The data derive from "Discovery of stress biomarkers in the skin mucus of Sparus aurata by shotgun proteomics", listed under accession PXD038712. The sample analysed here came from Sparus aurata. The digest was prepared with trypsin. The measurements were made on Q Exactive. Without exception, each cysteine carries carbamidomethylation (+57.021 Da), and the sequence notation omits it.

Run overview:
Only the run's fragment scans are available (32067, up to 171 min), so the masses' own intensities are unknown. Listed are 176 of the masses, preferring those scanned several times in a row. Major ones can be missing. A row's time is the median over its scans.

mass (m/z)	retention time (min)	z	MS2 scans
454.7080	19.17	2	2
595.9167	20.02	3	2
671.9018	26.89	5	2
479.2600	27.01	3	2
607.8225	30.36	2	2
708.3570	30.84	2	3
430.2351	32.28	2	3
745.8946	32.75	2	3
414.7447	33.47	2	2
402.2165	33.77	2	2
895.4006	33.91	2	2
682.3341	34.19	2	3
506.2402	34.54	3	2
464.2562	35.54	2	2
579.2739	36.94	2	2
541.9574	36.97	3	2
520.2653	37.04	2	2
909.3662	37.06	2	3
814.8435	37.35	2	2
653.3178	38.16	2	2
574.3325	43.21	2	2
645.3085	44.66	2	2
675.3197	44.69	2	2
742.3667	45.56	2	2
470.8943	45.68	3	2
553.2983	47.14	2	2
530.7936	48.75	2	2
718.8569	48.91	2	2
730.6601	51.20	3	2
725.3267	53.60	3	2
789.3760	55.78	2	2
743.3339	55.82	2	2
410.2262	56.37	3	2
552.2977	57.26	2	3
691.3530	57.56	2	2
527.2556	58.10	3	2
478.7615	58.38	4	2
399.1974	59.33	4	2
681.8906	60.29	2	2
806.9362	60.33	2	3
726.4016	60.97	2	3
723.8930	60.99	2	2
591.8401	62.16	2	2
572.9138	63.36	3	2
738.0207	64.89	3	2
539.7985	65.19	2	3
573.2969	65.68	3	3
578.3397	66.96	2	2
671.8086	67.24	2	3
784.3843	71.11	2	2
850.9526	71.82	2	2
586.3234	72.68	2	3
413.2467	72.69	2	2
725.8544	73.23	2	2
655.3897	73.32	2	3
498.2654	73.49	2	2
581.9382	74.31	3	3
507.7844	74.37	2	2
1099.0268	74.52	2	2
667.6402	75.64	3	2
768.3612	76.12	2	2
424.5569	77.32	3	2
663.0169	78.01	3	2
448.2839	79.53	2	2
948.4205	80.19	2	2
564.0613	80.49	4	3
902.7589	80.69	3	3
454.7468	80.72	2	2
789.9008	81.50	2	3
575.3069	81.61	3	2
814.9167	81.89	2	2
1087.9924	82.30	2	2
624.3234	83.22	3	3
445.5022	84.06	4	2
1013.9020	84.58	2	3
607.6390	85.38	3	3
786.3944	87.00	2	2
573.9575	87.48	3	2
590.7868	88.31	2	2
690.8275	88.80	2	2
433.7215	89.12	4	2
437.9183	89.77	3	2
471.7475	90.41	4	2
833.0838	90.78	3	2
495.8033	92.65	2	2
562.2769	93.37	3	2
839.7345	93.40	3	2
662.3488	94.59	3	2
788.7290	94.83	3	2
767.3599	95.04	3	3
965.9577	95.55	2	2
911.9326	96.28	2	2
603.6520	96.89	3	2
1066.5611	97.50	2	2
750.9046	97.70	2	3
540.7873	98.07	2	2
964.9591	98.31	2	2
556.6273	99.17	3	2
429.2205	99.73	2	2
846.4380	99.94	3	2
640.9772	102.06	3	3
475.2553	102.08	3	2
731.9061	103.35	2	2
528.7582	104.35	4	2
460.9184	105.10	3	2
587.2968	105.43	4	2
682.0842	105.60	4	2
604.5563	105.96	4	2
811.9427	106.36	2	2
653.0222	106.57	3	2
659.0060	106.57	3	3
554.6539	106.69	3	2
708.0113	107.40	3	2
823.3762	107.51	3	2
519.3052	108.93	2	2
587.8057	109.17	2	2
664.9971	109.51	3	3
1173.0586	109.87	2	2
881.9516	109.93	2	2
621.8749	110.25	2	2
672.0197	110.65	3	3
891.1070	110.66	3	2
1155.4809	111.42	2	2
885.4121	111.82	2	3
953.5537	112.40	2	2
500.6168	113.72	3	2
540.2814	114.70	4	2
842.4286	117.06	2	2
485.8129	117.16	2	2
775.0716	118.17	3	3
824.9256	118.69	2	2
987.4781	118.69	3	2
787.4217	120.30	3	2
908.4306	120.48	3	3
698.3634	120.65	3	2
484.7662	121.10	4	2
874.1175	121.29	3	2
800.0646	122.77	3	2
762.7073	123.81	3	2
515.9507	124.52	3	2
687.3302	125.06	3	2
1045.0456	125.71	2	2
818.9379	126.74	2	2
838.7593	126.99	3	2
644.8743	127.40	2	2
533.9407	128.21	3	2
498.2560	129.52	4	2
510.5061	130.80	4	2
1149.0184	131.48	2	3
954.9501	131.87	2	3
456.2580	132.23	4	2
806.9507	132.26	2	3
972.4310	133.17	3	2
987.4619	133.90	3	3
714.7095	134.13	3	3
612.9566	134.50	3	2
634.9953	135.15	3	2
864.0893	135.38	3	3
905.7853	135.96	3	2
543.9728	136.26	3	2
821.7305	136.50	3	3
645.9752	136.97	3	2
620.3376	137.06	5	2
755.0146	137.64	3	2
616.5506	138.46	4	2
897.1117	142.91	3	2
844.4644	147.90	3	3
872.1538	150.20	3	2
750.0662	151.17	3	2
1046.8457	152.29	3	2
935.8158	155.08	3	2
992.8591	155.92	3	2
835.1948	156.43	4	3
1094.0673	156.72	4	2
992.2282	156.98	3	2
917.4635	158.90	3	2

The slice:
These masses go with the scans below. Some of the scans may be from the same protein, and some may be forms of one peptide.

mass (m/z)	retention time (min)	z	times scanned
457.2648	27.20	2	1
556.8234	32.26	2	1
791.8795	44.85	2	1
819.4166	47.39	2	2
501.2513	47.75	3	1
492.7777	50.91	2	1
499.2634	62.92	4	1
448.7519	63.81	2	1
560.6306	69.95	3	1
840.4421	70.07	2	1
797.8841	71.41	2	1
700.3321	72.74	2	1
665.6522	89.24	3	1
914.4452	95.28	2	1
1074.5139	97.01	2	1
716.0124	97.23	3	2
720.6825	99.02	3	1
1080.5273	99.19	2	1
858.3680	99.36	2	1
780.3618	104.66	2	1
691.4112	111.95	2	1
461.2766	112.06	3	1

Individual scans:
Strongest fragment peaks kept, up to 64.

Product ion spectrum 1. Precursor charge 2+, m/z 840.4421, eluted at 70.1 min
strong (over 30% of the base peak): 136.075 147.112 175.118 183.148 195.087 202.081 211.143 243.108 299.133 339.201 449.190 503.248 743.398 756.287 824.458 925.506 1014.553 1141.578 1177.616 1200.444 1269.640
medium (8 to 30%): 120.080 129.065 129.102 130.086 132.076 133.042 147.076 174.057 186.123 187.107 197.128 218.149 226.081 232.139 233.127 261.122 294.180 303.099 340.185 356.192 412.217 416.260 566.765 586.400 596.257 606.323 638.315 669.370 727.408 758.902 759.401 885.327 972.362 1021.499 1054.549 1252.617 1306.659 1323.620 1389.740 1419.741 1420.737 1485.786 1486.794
Candidates: {"YPIEYPESDRAVLK": "90%"}
Matched peaks:
  129.102 y1-H2O
  130.086 y1-NH3
  136.075 immonium Y
  147.112 y1
  233.127 a2
  261.122 b2
  340.185 internal PIE
  356.192 b3-H2O
  503.248 b4
  586.400 y5
  758.902 y13^2
  759.401 y13^2 iso1
  1014.553 y9
  1177.616 y10
  1306.659 y11
  1419.741 y12
  1420.737 y12 iso1

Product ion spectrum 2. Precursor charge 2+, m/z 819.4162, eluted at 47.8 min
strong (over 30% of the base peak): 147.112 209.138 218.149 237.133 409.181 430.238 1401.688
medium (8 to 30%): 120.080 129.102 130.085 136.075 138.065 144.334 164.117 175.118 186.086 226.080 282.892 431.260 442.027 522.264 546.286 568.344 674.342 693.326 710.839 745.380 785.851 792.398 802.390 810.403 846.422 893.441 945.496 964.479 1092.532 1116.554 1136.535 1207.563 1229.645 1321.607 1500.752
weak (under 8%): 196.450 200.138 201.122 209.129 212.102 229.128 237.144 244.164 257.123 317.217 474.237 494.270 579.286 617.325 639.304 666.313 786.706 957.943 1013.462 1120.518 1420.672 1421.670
Candidates: {"HVGDLGNVTAGADNVAK": "99%"}
Matched peaks:
  129.102 y1-H2O
  130.085 y1-NH3
  147.112 y1
  200.138 y2-H2O
  201.122 y2-NH3
  209.138 a2
  218.149 y2
  237.133 b2
  317.217 y3
  409.181 b4
  431.260 y4
  494.270 a5
  522.264 b5
  546.286 y5
  579.286 b6
  617.325 y6
  674.342 y7
  693.326 b7
  710.839 b15^2
  745.380 y8
  792.398 b8
  810.403 p-H2O^2
  846.422 y9
  893.441 b9
  945.496 y10
  964.479 b10
  1092.532 b12
  1116.554 y12
  1207.563 b13
  1229.645 y13
  1321.607 b14
  1401.688 y15
  1420.672 b15
  1421.670 b15 iso1
  1500.752 y16

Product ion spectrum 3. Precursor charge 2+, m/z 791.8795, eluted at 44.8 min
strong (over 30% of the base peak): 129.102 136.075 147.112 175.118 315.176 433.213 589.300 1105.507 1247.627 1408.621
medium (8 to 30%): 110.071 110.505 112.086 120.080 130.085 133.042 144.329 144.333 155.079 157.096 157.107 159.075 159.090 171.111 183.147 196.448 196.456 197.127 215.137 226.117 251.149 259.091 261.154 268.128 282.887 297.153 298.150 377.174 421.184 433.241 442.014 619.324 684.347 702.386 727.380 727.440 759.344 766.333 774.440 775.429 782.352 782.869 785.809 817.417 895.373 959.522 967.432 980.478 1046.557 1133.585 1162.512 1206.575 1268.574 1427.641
Candidates: {"ASRYPIEYPESDR": "99%"}
Matched peaks:
  112.086 immonium R-NH3
  136.075 immonium Y
  157.107 y1-H2O
  159.075 b2
  175.118 y1
  298.150 b3-NH3
  315.176 b3
  377.174 y3
  766.333 y6
  782.869 p-H2O^2
  817.417 b7
  895.373 y7
  980.478 b8
  1105.507 y9
  1206.575 b10
  1268.574 y10
  1408.621 b12

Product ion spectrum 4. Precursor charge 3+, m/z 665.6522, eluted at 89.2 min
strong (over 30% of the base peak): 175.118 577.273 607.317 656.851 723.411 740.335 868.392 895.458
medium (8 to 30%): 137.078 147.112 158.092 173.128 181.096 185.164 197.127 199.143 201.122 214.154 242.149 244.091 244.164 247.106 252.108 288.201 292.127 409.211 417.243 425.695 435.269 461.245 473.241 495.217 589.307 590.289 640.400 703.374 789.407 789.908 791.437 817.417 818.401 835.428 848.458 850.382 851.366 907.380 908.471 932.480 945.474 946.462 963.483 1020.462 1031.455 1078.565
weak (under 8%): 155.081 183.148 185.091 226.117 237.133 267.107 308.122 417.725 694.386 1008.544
Candidates: {"QLVHELDQYQYCELR with an M+1 precursor": "90%"}
Matched peaks:
  158.092 y1-NH3
  175.118 y1
  214.154 a2
  237.133 internal VH
  242.149 b2
  244.091 internal DQ
  267.107 internal HE
  288.201 y2
  292.127 internal QY
  409.211 b7-H2O^2
  417.243 y3
  425.695 y6-H2O^2
  461.245 b4-NH3
  473.241 b8-H2O^2
  495.217 internal HELD
  577.273 y4
  589.307 b5-H2O
  590.289 b5-NH3
  607.317 b5
  703.374 b6-NH3
  740.335 y5
  817.417 b7-H2O
  818.401 b7-NH3
  835.428 b7
  850.382 y6-H2O
  851.366 y6-NH3
  868.392 y6
  945.474 b8-H2O
  946.462 b8-NH3
  963.483 b8
  1031.455 y7

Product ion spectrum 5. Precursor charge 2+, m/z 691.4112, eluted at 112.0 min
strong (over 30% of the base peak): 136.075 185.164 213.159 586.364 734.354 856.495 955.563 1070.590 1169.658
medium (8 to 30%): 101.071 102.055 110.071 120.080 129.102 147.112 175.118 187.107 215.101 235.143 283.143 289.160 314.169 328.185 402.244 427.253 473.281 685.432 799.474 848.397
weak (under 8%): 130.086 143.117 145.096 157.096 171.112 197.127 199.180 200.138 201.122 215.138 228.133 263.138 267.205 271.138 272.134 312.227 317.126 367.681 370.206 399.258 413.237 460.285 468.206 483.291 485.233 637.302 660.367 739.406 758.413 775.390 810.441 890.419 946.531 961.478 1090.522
Candidates: {"VLVDVGNVIAINR": "99%"}
Matched peaks:
  129.102 internal VG-CO
  157.096 internal VG
  175.118 y1
  185.164 a2
  187.107 internal VD-CO
  200.138 internal IN-CO
  213.159 b2
  215.101 internal VD
  228.133 internal IN
  271.138 internal VGN
  272.134 y2-NH3
  289.160 y2
  312.227 b3
  314.169 internal VDV
  328.185 internal LVD
  370.206 internal VGNV
  399.258 a4
  402.244 y3
  427.253 b4
  473.281 y4
  586.364 y5
  685.432 y6
  799.474 y7
  856.495 y8
  955.563 y9
  1070.590 y10
  1169.658 y11

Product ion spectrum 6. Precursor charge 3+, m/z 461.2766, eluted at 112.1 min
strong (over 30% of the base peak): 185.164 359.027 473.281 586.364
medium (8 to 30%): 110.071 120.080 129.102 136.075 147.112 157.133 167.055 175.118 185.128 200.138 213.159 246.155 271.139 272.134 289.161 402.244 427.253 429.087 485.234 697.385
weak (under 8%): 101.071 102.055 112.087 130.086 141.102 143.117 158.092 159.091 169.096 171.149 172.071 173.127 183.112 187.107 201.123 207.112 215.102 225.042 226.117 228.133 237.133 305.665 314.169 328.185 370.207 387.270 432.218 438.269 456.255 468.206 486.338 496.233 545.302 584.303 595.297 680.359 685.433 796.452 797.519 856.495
The same neutral mass as scan 5, in a different charge state and at about the same time. The peaks in common include scan 5's b4, y1, y2, y3, y4, y5, y6 and y8.
Candidates: {"VLVDVGNVIAINR": "99%"}
Matched peaks:
  112.087 immonium R-NH3
  157.133 internal IA-CO
  158.092 y1-NH3
  172.071 internal GN
  175.118 y1
  185.128 internal IA
  185.164 a2
  187.107 internal VD-CO
  200.138 internal IN-CO
  213.159 b2
  215.102 internal VD
  228.133 internal IN
  271.139 internal VGN
  272.134 y2-NH3
  289.161 y2
  314.169 internal VDV
  328.185 internal LVD
  370.207 internal VGNV
  402.244 y3
  427.253 b4
  456.255 y4-NH3
  473.281 y4
  586.364 y5
  680.359 b7-NH3
  685.433 y6
  697.385 b7
  796.452 b8
  856.495 y8

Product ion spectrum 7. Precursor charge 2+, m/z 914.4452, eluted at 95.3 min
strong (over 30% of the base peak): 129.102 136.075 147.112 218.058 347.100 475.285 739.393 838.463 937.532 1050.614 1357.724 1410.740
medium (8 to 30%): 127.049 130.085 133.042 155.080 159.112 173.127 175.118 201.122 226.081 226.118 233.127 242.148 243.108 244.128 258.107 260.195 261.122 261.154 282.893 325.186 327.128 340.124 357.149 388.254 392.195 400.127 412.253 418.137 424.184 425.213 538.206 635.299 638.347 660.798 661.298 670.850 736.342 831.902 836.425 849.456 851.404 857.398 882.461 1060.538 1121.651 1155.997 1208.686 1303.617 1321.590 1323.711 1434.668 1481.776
Candidates: {"CGEASDSALVVTYSQLK": "99%"}
Matched peaks:
  129.102 y1-H2O
  130.085 y1-NH3
  133.042 a1
  136.075 immonium Y
  147.112 y1
  173.127 internal VT-CO
  201.122 internal VT
  218.058 b2
  242.148 internal QL
  258.107 internal GEA
  260.195 y2
  347.100 b3
  388.254 y3
  400.127 b4-H2O
  418.137 b4
  475.285 y4
  638.347 y5
  739.393 y6
  838.463 y7
  937.532 y8
  1050.614 y9
  1121.651 y10
  1208.686 y11
  1323.711 y12
  1410.740 y13
  1481.776 y14

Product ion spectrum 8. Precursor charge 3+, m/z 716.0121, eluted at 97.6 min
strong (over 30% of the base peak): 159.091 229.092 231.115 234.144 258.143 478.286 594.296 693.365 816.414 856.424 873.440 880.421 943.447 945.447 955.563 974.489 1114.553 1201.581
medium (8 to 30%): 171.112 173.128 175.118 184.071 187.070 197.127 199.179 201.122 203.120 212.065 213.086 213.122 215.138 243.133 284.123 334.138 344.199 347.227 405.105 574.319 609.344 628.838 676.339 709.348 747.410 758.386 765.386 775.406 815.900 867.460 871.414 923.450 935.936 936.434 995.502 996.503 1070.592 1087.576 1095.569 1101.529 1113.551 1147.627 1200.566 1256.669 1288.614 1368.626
Candidates: {"SGLEEDCVWDPNRIQISK": "99%"}
Matched peaks:
  159.091 immonium W
  234.144 y2
  258.143 b3
  347.227 y3
  405.105 internal EDC
  478.286 y8^2
  609.344 internal PNRIQ
  628.838 y10^2
  758.386 y12^2
  815.900 y13^2
  871.414 y14-H2O^2
  880.421 y14^2
  935.936 y15-H2O^2
  936.434 y15-NH3^2
  955.563 y8
  1070.592 y9
  1256.669 y10

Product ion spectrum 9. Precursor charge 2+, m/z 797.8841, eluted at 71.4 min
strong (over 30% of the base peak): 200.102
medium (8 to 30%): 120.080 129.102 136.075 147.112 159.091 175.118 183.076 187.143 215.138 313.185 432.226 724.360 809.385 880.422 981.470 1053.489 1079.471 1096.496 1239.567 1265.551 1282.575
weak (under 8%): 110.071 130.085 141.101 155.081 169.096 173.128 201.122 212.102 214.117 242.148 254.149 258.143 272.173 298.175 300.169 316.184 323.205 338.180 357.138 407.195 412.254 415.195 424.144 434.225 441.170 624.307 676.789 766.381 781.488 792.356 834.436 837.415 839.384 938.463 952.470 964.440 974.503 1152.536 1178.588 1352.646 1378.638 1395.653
Candidates: {"AQIWDTAGQER[Deamidated]YR": "90%"}
Matched peaks:
  136.075 immonium Y
  159.091 immonium W
  175.118 y1
  183.076 b2-NH3
  200.102 b2
  242.148 internal QI
  272.173 internal IW-CO
  300.169 internal IW
  313.185 b3
  338.180 y2
  415.195 internal IWD
  624.307 y4
  792.356 y6-NH3
  809.385 y6
  880.422 y7
  964.440 y8-NH3
  981.470 y8
  1079.471 y9-NH3
  1096.496 y9
  1239.567 b11-H2O
  1265.551 y10-NH3
  1282.575 y10
  1378.638 y11-NH3
  1395.653 y11

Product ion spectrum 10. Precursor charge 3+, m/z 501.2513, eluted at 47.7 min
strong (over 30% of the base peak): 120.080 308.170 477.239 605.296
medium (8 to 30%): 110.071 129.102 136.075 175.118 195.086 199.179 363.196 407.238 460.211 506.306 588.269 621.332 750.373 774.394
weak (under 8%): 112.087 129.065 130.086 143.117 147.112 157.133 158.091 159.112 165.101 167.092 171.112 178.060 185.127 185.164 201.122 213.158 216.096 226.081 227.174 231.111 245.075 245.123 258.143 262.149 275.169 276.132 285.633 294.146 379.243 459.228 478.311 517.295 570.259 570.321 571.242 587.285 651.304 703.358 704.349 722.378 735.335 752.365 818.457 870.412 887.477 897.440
Candidates: {"GHIVVDEFQNTSR": "99%"}
Matched peaks:
  110.071 immonium H
  112.087 immonium R-NH3
  120.080 immonium F
  158.091 y1-NH3
  167.092 a2
  175.118 y1
  185.164 internal IV-CO
  195.086 b2
  213.158 internal IV
  216.096 internal NT
  245.075 internal DE
  245.123 y2-NH3
  262.149 y2
  276.132 internal FQ
  294.146 y5-H2O^2
  308.170 b3
  363.196 y3
  379.243 a4
  407.238 b4
  459.228 y4-H2O
  460.211 y4-NH3
  477.239 y4
  478.311 a5
  506.306 b5
  587.285 y5-H2O
  588.269 y5-NH3
  605.296 y5
  621.332 b6
  722.378 a7
  735.335 y6-NH3
  750.373 b7
  752.365 y6
  897.440 b8

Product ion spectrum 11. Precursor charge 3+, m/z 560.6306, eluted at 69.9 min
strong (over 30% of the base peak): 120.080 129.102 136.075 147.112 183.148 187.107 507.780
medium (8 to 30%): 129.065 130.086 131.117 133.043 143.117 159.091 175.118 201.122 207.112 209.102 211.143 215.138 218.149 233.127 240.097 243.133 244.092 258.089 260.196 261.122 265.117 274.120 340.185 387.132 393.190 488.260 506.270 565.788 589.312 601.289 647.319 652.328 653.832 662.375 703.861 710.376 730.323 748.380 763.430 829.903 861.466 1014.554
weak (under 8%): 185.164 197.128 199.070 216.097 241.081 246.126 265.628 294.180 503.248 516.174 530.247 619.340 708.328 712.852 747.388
The same neutral mass as scan 1, in a different charge state and at about the same time. Recurring here: that scan's b2, b4, y1 and y9.
Candidates: {"YPIEYPESDRAVLK": "90%"}
Matched peaks:
  129.102 y1-H2O
  130.086 y1-NH3
  136.075 immonium Y
  147.112 y1
  233.127 a2
  260.196 y2
  261.122 b2
  340.185 internal PIE
  503.248 b4
  506.270 y13^3
  507.780 y9^2
  589.312 y10^2
  653.832 y11^2
  710.376 y12^2
  1014.554 y9

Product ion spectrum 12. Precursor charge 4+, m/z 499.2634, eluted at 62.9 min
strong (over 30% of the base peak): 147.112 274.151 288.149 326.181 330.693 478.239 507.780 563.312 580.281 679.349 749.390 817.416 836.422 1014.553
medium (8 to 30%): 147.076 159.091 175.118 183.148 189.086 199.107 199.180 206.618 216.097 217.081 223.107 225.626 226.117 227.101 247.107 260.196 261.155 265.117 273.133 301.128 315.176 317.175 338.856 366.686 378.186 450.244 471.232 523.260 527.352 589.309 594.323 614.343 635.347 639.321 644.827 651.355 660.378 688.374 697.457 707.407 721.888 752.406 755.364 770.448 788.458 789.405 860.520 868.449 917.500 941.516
Relative to scan 11, this peptide measures about 314.15 Da heavier. The peaks in common include scan 11's y1, y2, y9, y9^2 and y10^2. Moved by the same mass: scan 11's b4 to 817.416 (b7 here).
Candidates: {"ASRYPIEYPESDRAVLK": "99%"}
Matched peaks:
  147.112 y1
  260.196 y2
  288.149 b5^2
  315.176 b3
  338.856 y9^3
  450.244 y8-H2O^2
  478.239 b4
  507.780 y9^2
  589.309 y10^2
  644.827 y11-H2O^2
  660.378 a6
  688.374 b6
  770.448 y7-H2O
  788.458 y7
  817.416 b7
  917.500 y8
  1014.553 y9

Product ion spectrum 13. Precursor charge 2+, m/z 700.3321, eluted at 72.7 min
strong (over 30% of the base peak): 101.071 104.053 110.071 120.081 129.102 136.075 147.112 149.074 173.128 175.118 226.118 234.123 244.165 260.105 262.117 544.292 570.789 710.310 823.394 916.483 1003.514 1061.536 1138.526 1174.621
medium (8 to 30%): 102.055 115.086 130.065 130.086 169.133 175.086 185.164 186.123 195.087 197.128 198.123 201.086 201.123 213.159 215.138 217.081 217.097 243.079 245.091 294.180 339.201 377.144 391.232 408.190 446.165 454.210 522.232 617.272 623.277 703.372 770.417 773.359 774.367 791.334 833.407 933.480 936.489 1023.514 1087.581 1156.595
Candidates: {"NFDSLISTNCTK": "99%"}
Matched peaks:
  120.081 immonium F
  129.102 y1-H2O
  130.086 y1-NH3
  147.112 y1
  234.123 a2
  245.091 b2-NH3
  262.117 b2
  377.144 b3
  408.190 y3
  446.165 b4-H2O
  522.232 y4
  623.277 y5
  710.310 y6
  823.394 y7
  1023.514 y9
  1138.526 y10

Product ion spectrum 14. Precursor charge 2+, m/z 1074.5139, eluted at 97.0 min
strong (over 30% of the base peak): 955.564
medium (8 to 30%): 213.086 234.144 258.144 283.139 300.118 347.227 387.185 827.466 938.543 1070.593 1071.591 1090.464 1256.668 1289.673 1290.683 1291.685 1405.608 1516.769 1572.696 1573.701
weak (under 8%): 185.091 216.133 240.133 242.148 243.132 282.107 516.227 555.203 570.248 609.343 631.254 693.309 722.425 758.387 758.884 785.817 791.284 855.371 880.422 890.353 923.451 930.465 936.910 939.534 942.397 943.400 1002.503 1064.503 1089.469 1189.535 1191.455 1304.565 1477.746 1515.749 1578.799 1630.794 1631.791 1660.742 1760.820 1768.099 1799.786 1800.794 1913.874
Candidates: {"SGLEEDCVWDPNRIQISK with an M+2 precursor": "99%"}
Matched peaks:
  185.091 internal DP-CO
  213.086 internal DP
  216.133 y2-H2O
  234.144 y2
  240.133 b3-H2O
  242.148 internal IQ
  243.132 internal LE
  258.144 b3
  347.227 y3
  387.185 b4
  516.227 b5
  609.343 internal PNRIQ
  631.254 b6
  722.425 internal PNRIQI
  758.387 y12^2
  758.884 y12^2 iso1
  791.284 b7
  880.422 y14^2
  890.353 b8
  938.543 y8-NH3
  955.564 y8
  1064.503 p-H2O^2
  1070.593 y9
  1071.591 y9 iso1
  1191.455 b10
  1256.668 y10
  1630.794 y13
  1631.791 y13 iso1
  1799.786 b15
  1800.794 b15 iso1

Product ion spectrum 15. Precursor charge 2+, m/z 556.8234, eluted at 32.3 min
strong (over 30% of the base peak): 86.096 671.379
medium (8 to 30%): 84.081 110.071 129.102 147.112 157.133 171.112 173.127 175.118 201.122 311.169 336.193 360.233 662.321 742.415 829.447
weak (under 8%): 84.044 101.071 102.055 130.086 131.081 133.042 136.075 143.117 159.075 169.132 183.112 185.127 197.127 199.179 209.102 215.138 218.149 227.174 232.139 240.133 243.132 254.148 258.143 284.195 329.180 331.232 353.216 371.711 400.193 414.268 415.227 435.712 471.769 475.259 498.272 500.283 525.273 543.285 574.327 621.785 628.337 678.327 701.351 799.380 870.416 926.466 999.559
Candidates: {"LGLSAPVDGRK": "99%"}
Matched peaks:
  84.081 immonium K-NH3
  86.096 immonium L/I
  129.102 y1-H2O
  130.086 y1-NH3
  131.081 internal SA-CO
  143.117 a2
  147.112 y1
  159.075 internal SA
  169.132 internal PV-CO
  171.112 b2
  173.127 internal LS-CO
  183.112 internal LS-H2O
  197.127 internal PV
  201.122 internal LS
  240.133 internal GLS-H2O
  258.143 internal GLS
  284.195 b3
  329.180 internal GLSA
  336.193 y6^2
  353.216 b4-H2O
  360.233 y3
  371.711 y7^2
  415.227 y8^2
  471.769 y9^2
  475.259 y4
  500.283 y10^2
  525.273 internal PVDGR
  574.327 y5
  671.379 y6
  742.415 y7
  829.447 y8
  999.559 y10

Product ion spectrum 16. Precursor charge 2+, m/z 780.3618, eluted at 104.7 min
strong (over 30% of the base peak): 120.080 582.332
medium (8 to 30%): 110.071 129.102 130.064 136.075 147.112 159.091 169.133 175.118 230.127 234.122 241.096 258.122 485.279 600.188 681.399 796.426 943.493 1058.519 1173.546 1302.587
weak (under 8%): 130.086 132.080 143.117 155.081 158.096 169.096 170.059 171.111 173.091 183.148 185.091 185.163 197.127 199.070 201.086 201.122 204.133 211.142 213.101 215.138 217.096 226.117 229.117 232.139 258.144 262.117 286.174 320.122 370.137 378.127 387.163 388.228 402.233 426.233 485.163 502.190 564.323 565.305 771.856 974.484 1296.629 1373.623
Candidates: {"WAEDDFDVPPGVGR": "99%"}
Matched peaks:
  120.080 immonium F
  155.081 internal PG
  159.091 immonium W
  169.133 internal VP-CO
  173.091 internal AE-CO
  175.118 y1
  197.127 internal VP
  201.086 internal AE
  230.127 a2
  232.139 y2
  258.122 b2
  378.127 internal DDF
  387.163 b3
  388.228 y4
  485.279 y5
  502.190 b4
  565.305 y6-NH3
  582.332 y6
  681.399 y7
  796.426 y8
  943.493 y9
  1058.519 y10
  1173.546 y11
  1302.587 y12
  1373.623 y13

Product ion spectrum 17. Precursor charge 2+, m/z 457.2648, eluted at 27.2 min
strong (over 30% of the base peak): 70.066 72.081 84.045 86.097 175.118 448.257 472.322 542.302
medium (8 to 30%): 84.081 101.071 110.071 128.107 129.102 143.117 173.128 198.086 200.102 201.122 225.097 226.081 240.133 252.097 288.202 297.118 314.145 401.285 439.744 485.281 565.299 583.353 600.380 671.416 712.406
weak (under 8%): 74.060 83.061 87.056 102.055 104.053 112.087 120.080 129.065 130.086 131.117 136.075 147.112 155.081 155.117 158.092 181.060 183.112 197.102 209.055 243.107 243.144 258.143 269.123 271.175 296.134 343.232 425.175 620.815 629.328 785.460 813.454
Candidates: {"QNAQAILR": "99%"}
Matched peaks:
  84.045 immonium Q-NH3
  86.097 immonium L/I
  87.056 immonium N
  101.071 a1
  112.087 immonium R-NH3
  158.092 y1-NH3
  175.118 y1
  200.102 internal AQ
  225.097 b2-H2O
  226.081 b2-NH3
  243.107 b2
  271.175 y2-NH3
  288.202 y2
  296.134 b3-H2O
  297.118 b3-NH3
  314.145 b3
  401.285 y3
  425.175 b4-NH3
  448.257 p-H2O^2
  472.322 y4
  583.353 y5-NH3
  600.380 y5
  671.416 y6
  785.460 y7

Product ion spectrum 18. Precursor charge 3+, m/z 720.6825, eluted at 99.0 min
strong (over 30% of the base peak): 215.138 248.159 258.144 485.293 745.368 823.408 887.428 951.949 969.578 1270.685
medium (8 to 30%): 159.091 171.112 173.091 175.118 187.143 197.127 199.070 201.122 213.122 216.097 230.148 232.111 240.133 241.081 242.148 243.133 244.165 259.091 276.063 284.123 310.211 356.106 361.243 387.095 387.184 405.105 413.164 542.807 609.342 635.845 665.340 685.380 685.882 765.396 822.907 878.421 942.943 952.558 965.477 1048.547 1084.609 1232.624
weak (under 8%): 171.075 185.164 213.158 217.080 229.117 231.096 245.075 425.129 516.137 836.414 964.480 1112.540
Candidates: {"SGLEEDCVWDPNRIQITK": "99%"}
Matched peaks:
  159.091 immonium W
  171.112 internal GL
  187.143 internal IT-CO
  197.127 internal IT-H2O
  215.138 internal IT
  217.080 internal ED-CO
  230.148 a3
  231.096 internal EE-CO
  240.133 b3-H2O
  241.081 internal EE-H2O
  242.148 internal IQ
  243.133 internal LE
  245.075 internal ED
  248.159 y2
  258.144 b3
  259.091 internal EE
  276.063 internal DC
  361.243 y3
  387.095 internal EDC-H2O
  387.184 b4
  405.105 internal EDC
  485.293 y8^2
  542.807 y9^2
  609.342 internal PNRIQ
  635.845 y10^2
  685.380 y11^2
  685.882 y11^2 iso1
  765.396 y12^2
  822.907 y13^2
  823.408 y13^2 iso1
  878.421 y14-H2O^2
  887.428 y14^2
  942.943 y15-H2O^2
  951.949 y15^2
  952.558 y8-NH3
  969.578 y8
  1084.609 y9
  1270.685 y10

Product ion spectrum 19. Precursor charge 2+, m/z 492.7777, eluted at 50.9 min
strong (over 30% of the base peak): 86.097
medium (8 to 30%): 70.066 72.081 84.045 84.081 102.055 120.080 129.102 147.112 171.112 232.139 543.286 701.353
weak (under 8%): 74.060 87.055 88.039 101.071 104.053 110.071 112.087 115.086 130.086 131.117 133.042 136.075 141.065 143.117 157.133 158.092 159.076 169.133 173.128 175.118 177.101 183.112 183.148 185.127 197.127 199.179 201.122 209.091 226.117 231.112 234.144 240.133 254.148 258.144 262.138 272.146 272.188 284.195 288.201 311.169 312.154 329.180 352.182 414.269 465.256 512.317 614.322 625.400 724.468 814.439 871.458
Compared with scan 15, this peptide measures about 128.09 Da lighter. Shared peaks include that scan's b2 and b3. Moved by the same mass, divided by the ion's charge: that scan's y3 to 232.139 (y2 here), y6 to 543.286 (y5 here), y6^2 to 272.146 (y5^2 here), y7 to 614.322 (y6 here), y8 to 701.353 (y7 here).
Candidates: {"LGLSAPVDGR": "99%"}
Matched peaks:
  70.066 immonium P
  72.081 immonium V
  86.097 immonium L/I
  88.039 immonium D
  112.087 immonium R-NH3
  141.065 internal SA-H2O
  143.117 a2
  158.092 y1-NH3
  159.076 internal SA
  169.133 internal PV-CO
  171.112 b2
  173.128 internal LS-CO
  175.118 y1
  183.112 internal LS-H2O
  197.127 internal PV
  201.122 internal LS
  232.139 y2
  240.133 internal GLS-H2O
  258.144 internal GLS
  272.146 y5^2
  284.195 b3
  312.154 internal PVD
  329.180 internal GLSA
  543.286 y5
  614.322 y6
  701.353 y7
  814.439 y8
  871.458 y9

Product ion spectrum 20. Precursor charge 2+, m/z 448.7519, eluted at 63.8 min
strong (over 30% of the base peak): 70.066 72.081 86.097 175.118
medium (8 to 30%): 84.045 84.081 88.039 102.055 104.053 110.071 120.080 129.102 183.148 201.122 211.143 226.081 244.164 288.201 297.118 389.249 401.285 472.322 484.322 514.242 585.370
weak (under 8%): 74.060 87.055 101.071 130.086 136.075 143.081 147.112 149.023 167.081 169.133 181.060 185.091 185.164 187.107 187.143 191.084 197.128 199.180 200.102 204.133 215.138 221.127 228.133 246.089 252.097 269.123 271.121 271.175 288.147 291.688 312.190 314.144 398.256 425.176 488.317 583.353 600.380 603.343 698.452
Compared with scan 17, the neutral mass is about 17.03 Da lighter. The peaks in common include scan 17's y1, y2, y3, y4 and y5. Moved by the same mass: that scan's b2 to 226.081, b3 to 297.118.
Candidates: {"[Gln->pyro-Glu]-QNAQAILR": "99%"}
Matched peaks:
  84.045 a1
  86.097 immonium L/I
  87.055 immonium N
  101.071 immonium Q
  175.118 y1
  226.081 b2
  269.123 a3
  271.175 y2-NH3
  288.201 y2
  297.118 b3
  314.144 internal NAQ
  401.285 y3
  425.176 b4
  472.322 y4
  583.353 y5-NH3
  600.380 y5

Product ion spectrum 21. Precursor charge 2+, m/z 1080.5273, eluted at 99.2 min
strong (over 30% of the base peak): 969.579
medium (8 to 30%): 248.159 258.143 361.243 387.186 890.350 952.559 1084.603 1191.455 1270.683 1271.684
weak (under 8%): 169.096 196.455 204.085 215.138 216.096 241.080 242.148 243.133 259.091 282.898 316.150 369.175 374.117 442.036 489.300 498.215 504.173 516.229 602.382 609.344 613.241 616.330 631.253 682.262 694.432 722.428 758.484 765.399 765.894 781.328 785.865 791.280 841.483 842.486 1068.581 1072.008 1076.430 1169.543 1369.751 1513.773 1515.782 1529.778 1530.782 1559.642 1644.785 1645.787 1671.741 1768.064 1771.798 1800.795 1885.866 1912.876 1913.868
The same neutral mass as scan 18, in a different charge state and at about the same time. Recurring here: that scan's b3, b4, y2, y3, y8, y9, y10 and y12^2.
Candidates: {"SGLEEDCVWDPNRIQITK": "99%"}
Matched peaks:
  215.138 internal IT
  241.080 internal EE-H2O
  242.148 internal IQ
  243.133 internal LE
  248.159 y2
  258.143 b3
  259.091 internal EE
  361.243 y3
  369.175 b4-H2O
  374.117 internal EED
  387.186 b4
  489.300 y4
  498.215 b5-H2O
  504.173 internal EDCV
  516.229 b5
  602.382 y5
  609.344 internal PNRIQ
  613.241 b6-H2O
  631.253 b6
  722.428 internal PNRIQI
  758.484 y6
  765.399 y12^2
  765.894 y12^2 iso1
  791.280 b7
  890.350 b8
  952.559 y8-NH3
  969.579 y8
  1072.008 p-NH3^2
  1076.430 b9
  1084.603 y9
  1191.455 b10
  1270.683 y10
  1271.684 y10 iso1
  1369.751 y11
  1529.778 y12
  1530.782 y12 iso1
  1671.741 b14
  1885.866 y15-NH3
  1912.876 b16
  1913.868 b16 iso1

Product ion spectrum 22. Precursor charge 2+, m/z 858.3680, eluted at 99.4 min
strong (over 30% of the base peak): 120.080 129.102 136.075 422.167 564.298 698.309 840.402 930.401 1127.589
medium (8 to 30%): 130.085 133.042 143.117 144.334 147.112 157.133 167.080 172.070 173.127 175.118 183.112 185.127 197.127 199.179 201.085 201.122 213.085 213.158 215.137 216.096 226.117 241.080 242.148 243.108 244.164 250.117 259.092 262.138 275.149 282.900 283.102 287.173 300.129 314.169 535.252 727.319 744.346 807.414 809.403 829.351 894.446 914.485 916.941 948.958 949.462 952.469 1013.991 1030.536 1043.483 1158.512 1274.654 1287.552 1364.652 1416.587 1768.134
Candidates: {"GNQEEDLTMYLCDK": "99%"}
Matched peaks:
  129.102 y1-H2O
  130.085 y1-NH3
  133.042 immonium C(cam)
  136.075 immonium Y
  147.112 y1
  172.070 b2
  262.138 y2
  283.102 b3-NH3
  300.129 b3
  422.167 y3
  535.252 y4
  698.309 y5
  829.351 y6
  930.401 y7
  1043.483 y8
  1158.512 y9
  1287.552 y10
  1416.587 y11

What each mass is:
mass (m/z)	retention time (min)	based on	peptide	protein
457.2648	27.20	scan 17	QNAQAILR	PARP catalytic domain-containing protein (A0A671XHZ7)
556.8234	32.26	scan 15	LGLSAPVDGRK	PARP catalytic domain-containing protein (A0A671XHZ7)
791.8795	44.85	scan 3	ASRYPIEYPESDR	PARP catalytic domain-containing protein (A0A671XHZ7)
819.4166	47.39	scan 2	HVGDLGNVTAGADNVAK	Cu-Zn-SOD
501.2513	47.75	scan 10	GHIVVDEFQNTSR	GSR
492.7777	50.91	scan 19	LGLSAPVDGR	PARP catalytic domain-containing protein (A0A671XHZ7)
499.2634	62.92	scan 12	ASRYPIEYPESDRAVLK	PARP catalytic domain-containing protein (A0A671XHZ7)
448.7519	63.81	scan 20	[Gln->pyro-Glu]-QNAQAILR	PARP catalytic domain-containing protein (A0A671XHZ7)
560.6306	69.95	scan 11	YPIEYPESDRAVLK	PARP catalytic domain-containing protein (A0A671XHZ7)
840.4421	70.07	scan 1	YPIEYPESDRAVLK	PARP catalytic domain-containing protein (A0A671XHZ7)
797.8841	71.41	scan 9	AQIWDTAGQER[Deamidated]YR	small monomeric GTPase (A0A671TUN8)
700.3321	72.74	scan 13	NFDSLISTNCTK	GSR
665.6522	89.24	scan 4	QLVHELDQYQYCELR with an M+1 precursor	PSME1
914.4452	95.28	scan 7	CGEASDSALVVTYSQLK	si:ch211-161h7.8
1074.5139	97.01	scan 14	SGLEEDCVWDPNRIQISK with an M+2 precursor	PARP catalytic domain-containing protein (A0A671XHZ7)
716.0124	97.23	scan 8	SGLEEDCVWDPNRIQISK	PARP catalytic domain-containing protein (A0A671XHZ7)
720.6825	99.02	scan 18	SGLEEDCVWDPNRIQITK	a variant or close relative of PARP catalytic domain-containing protein (A0A671XHZ7)
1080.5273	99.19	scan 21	SGLEEDCVWDPNRIQITK	a variant or close relative of PARP catalytic domain-containing protein (A0A671XHZ7)
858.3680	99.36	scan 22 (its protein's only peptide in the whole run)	GNQEEDLTMYLCDK	CNPY3 (rests on one peptide)
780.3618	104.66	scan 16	WAEDDFDVPPGVGR	PARP catalytic domain-containing protein (A0A671XHZ7)
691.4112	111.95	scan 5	VLVDVGNVIAINR	PARP catalytic domain-containing protein (A0A671XHZ7)
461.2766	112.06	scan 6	VLVDVGNVIAINR	PARP catalytic domain-containing protein (A0A671XHZ7)

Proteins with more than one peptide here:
- Scans 1, 3, 5, 6, 8, 11, 12, 14, 15, 16, 17, 18, 19, 20 and 21: 10 peptides of PARP catalytic domain-containing protein (A0A671XHZ7) or of its close relatives.
- Scans 10 and 13: 2 peptides of Glutathione reductase (GSR, A0A671XW88). These scans cover residues 281-292 and 370-382 of its 537 residues.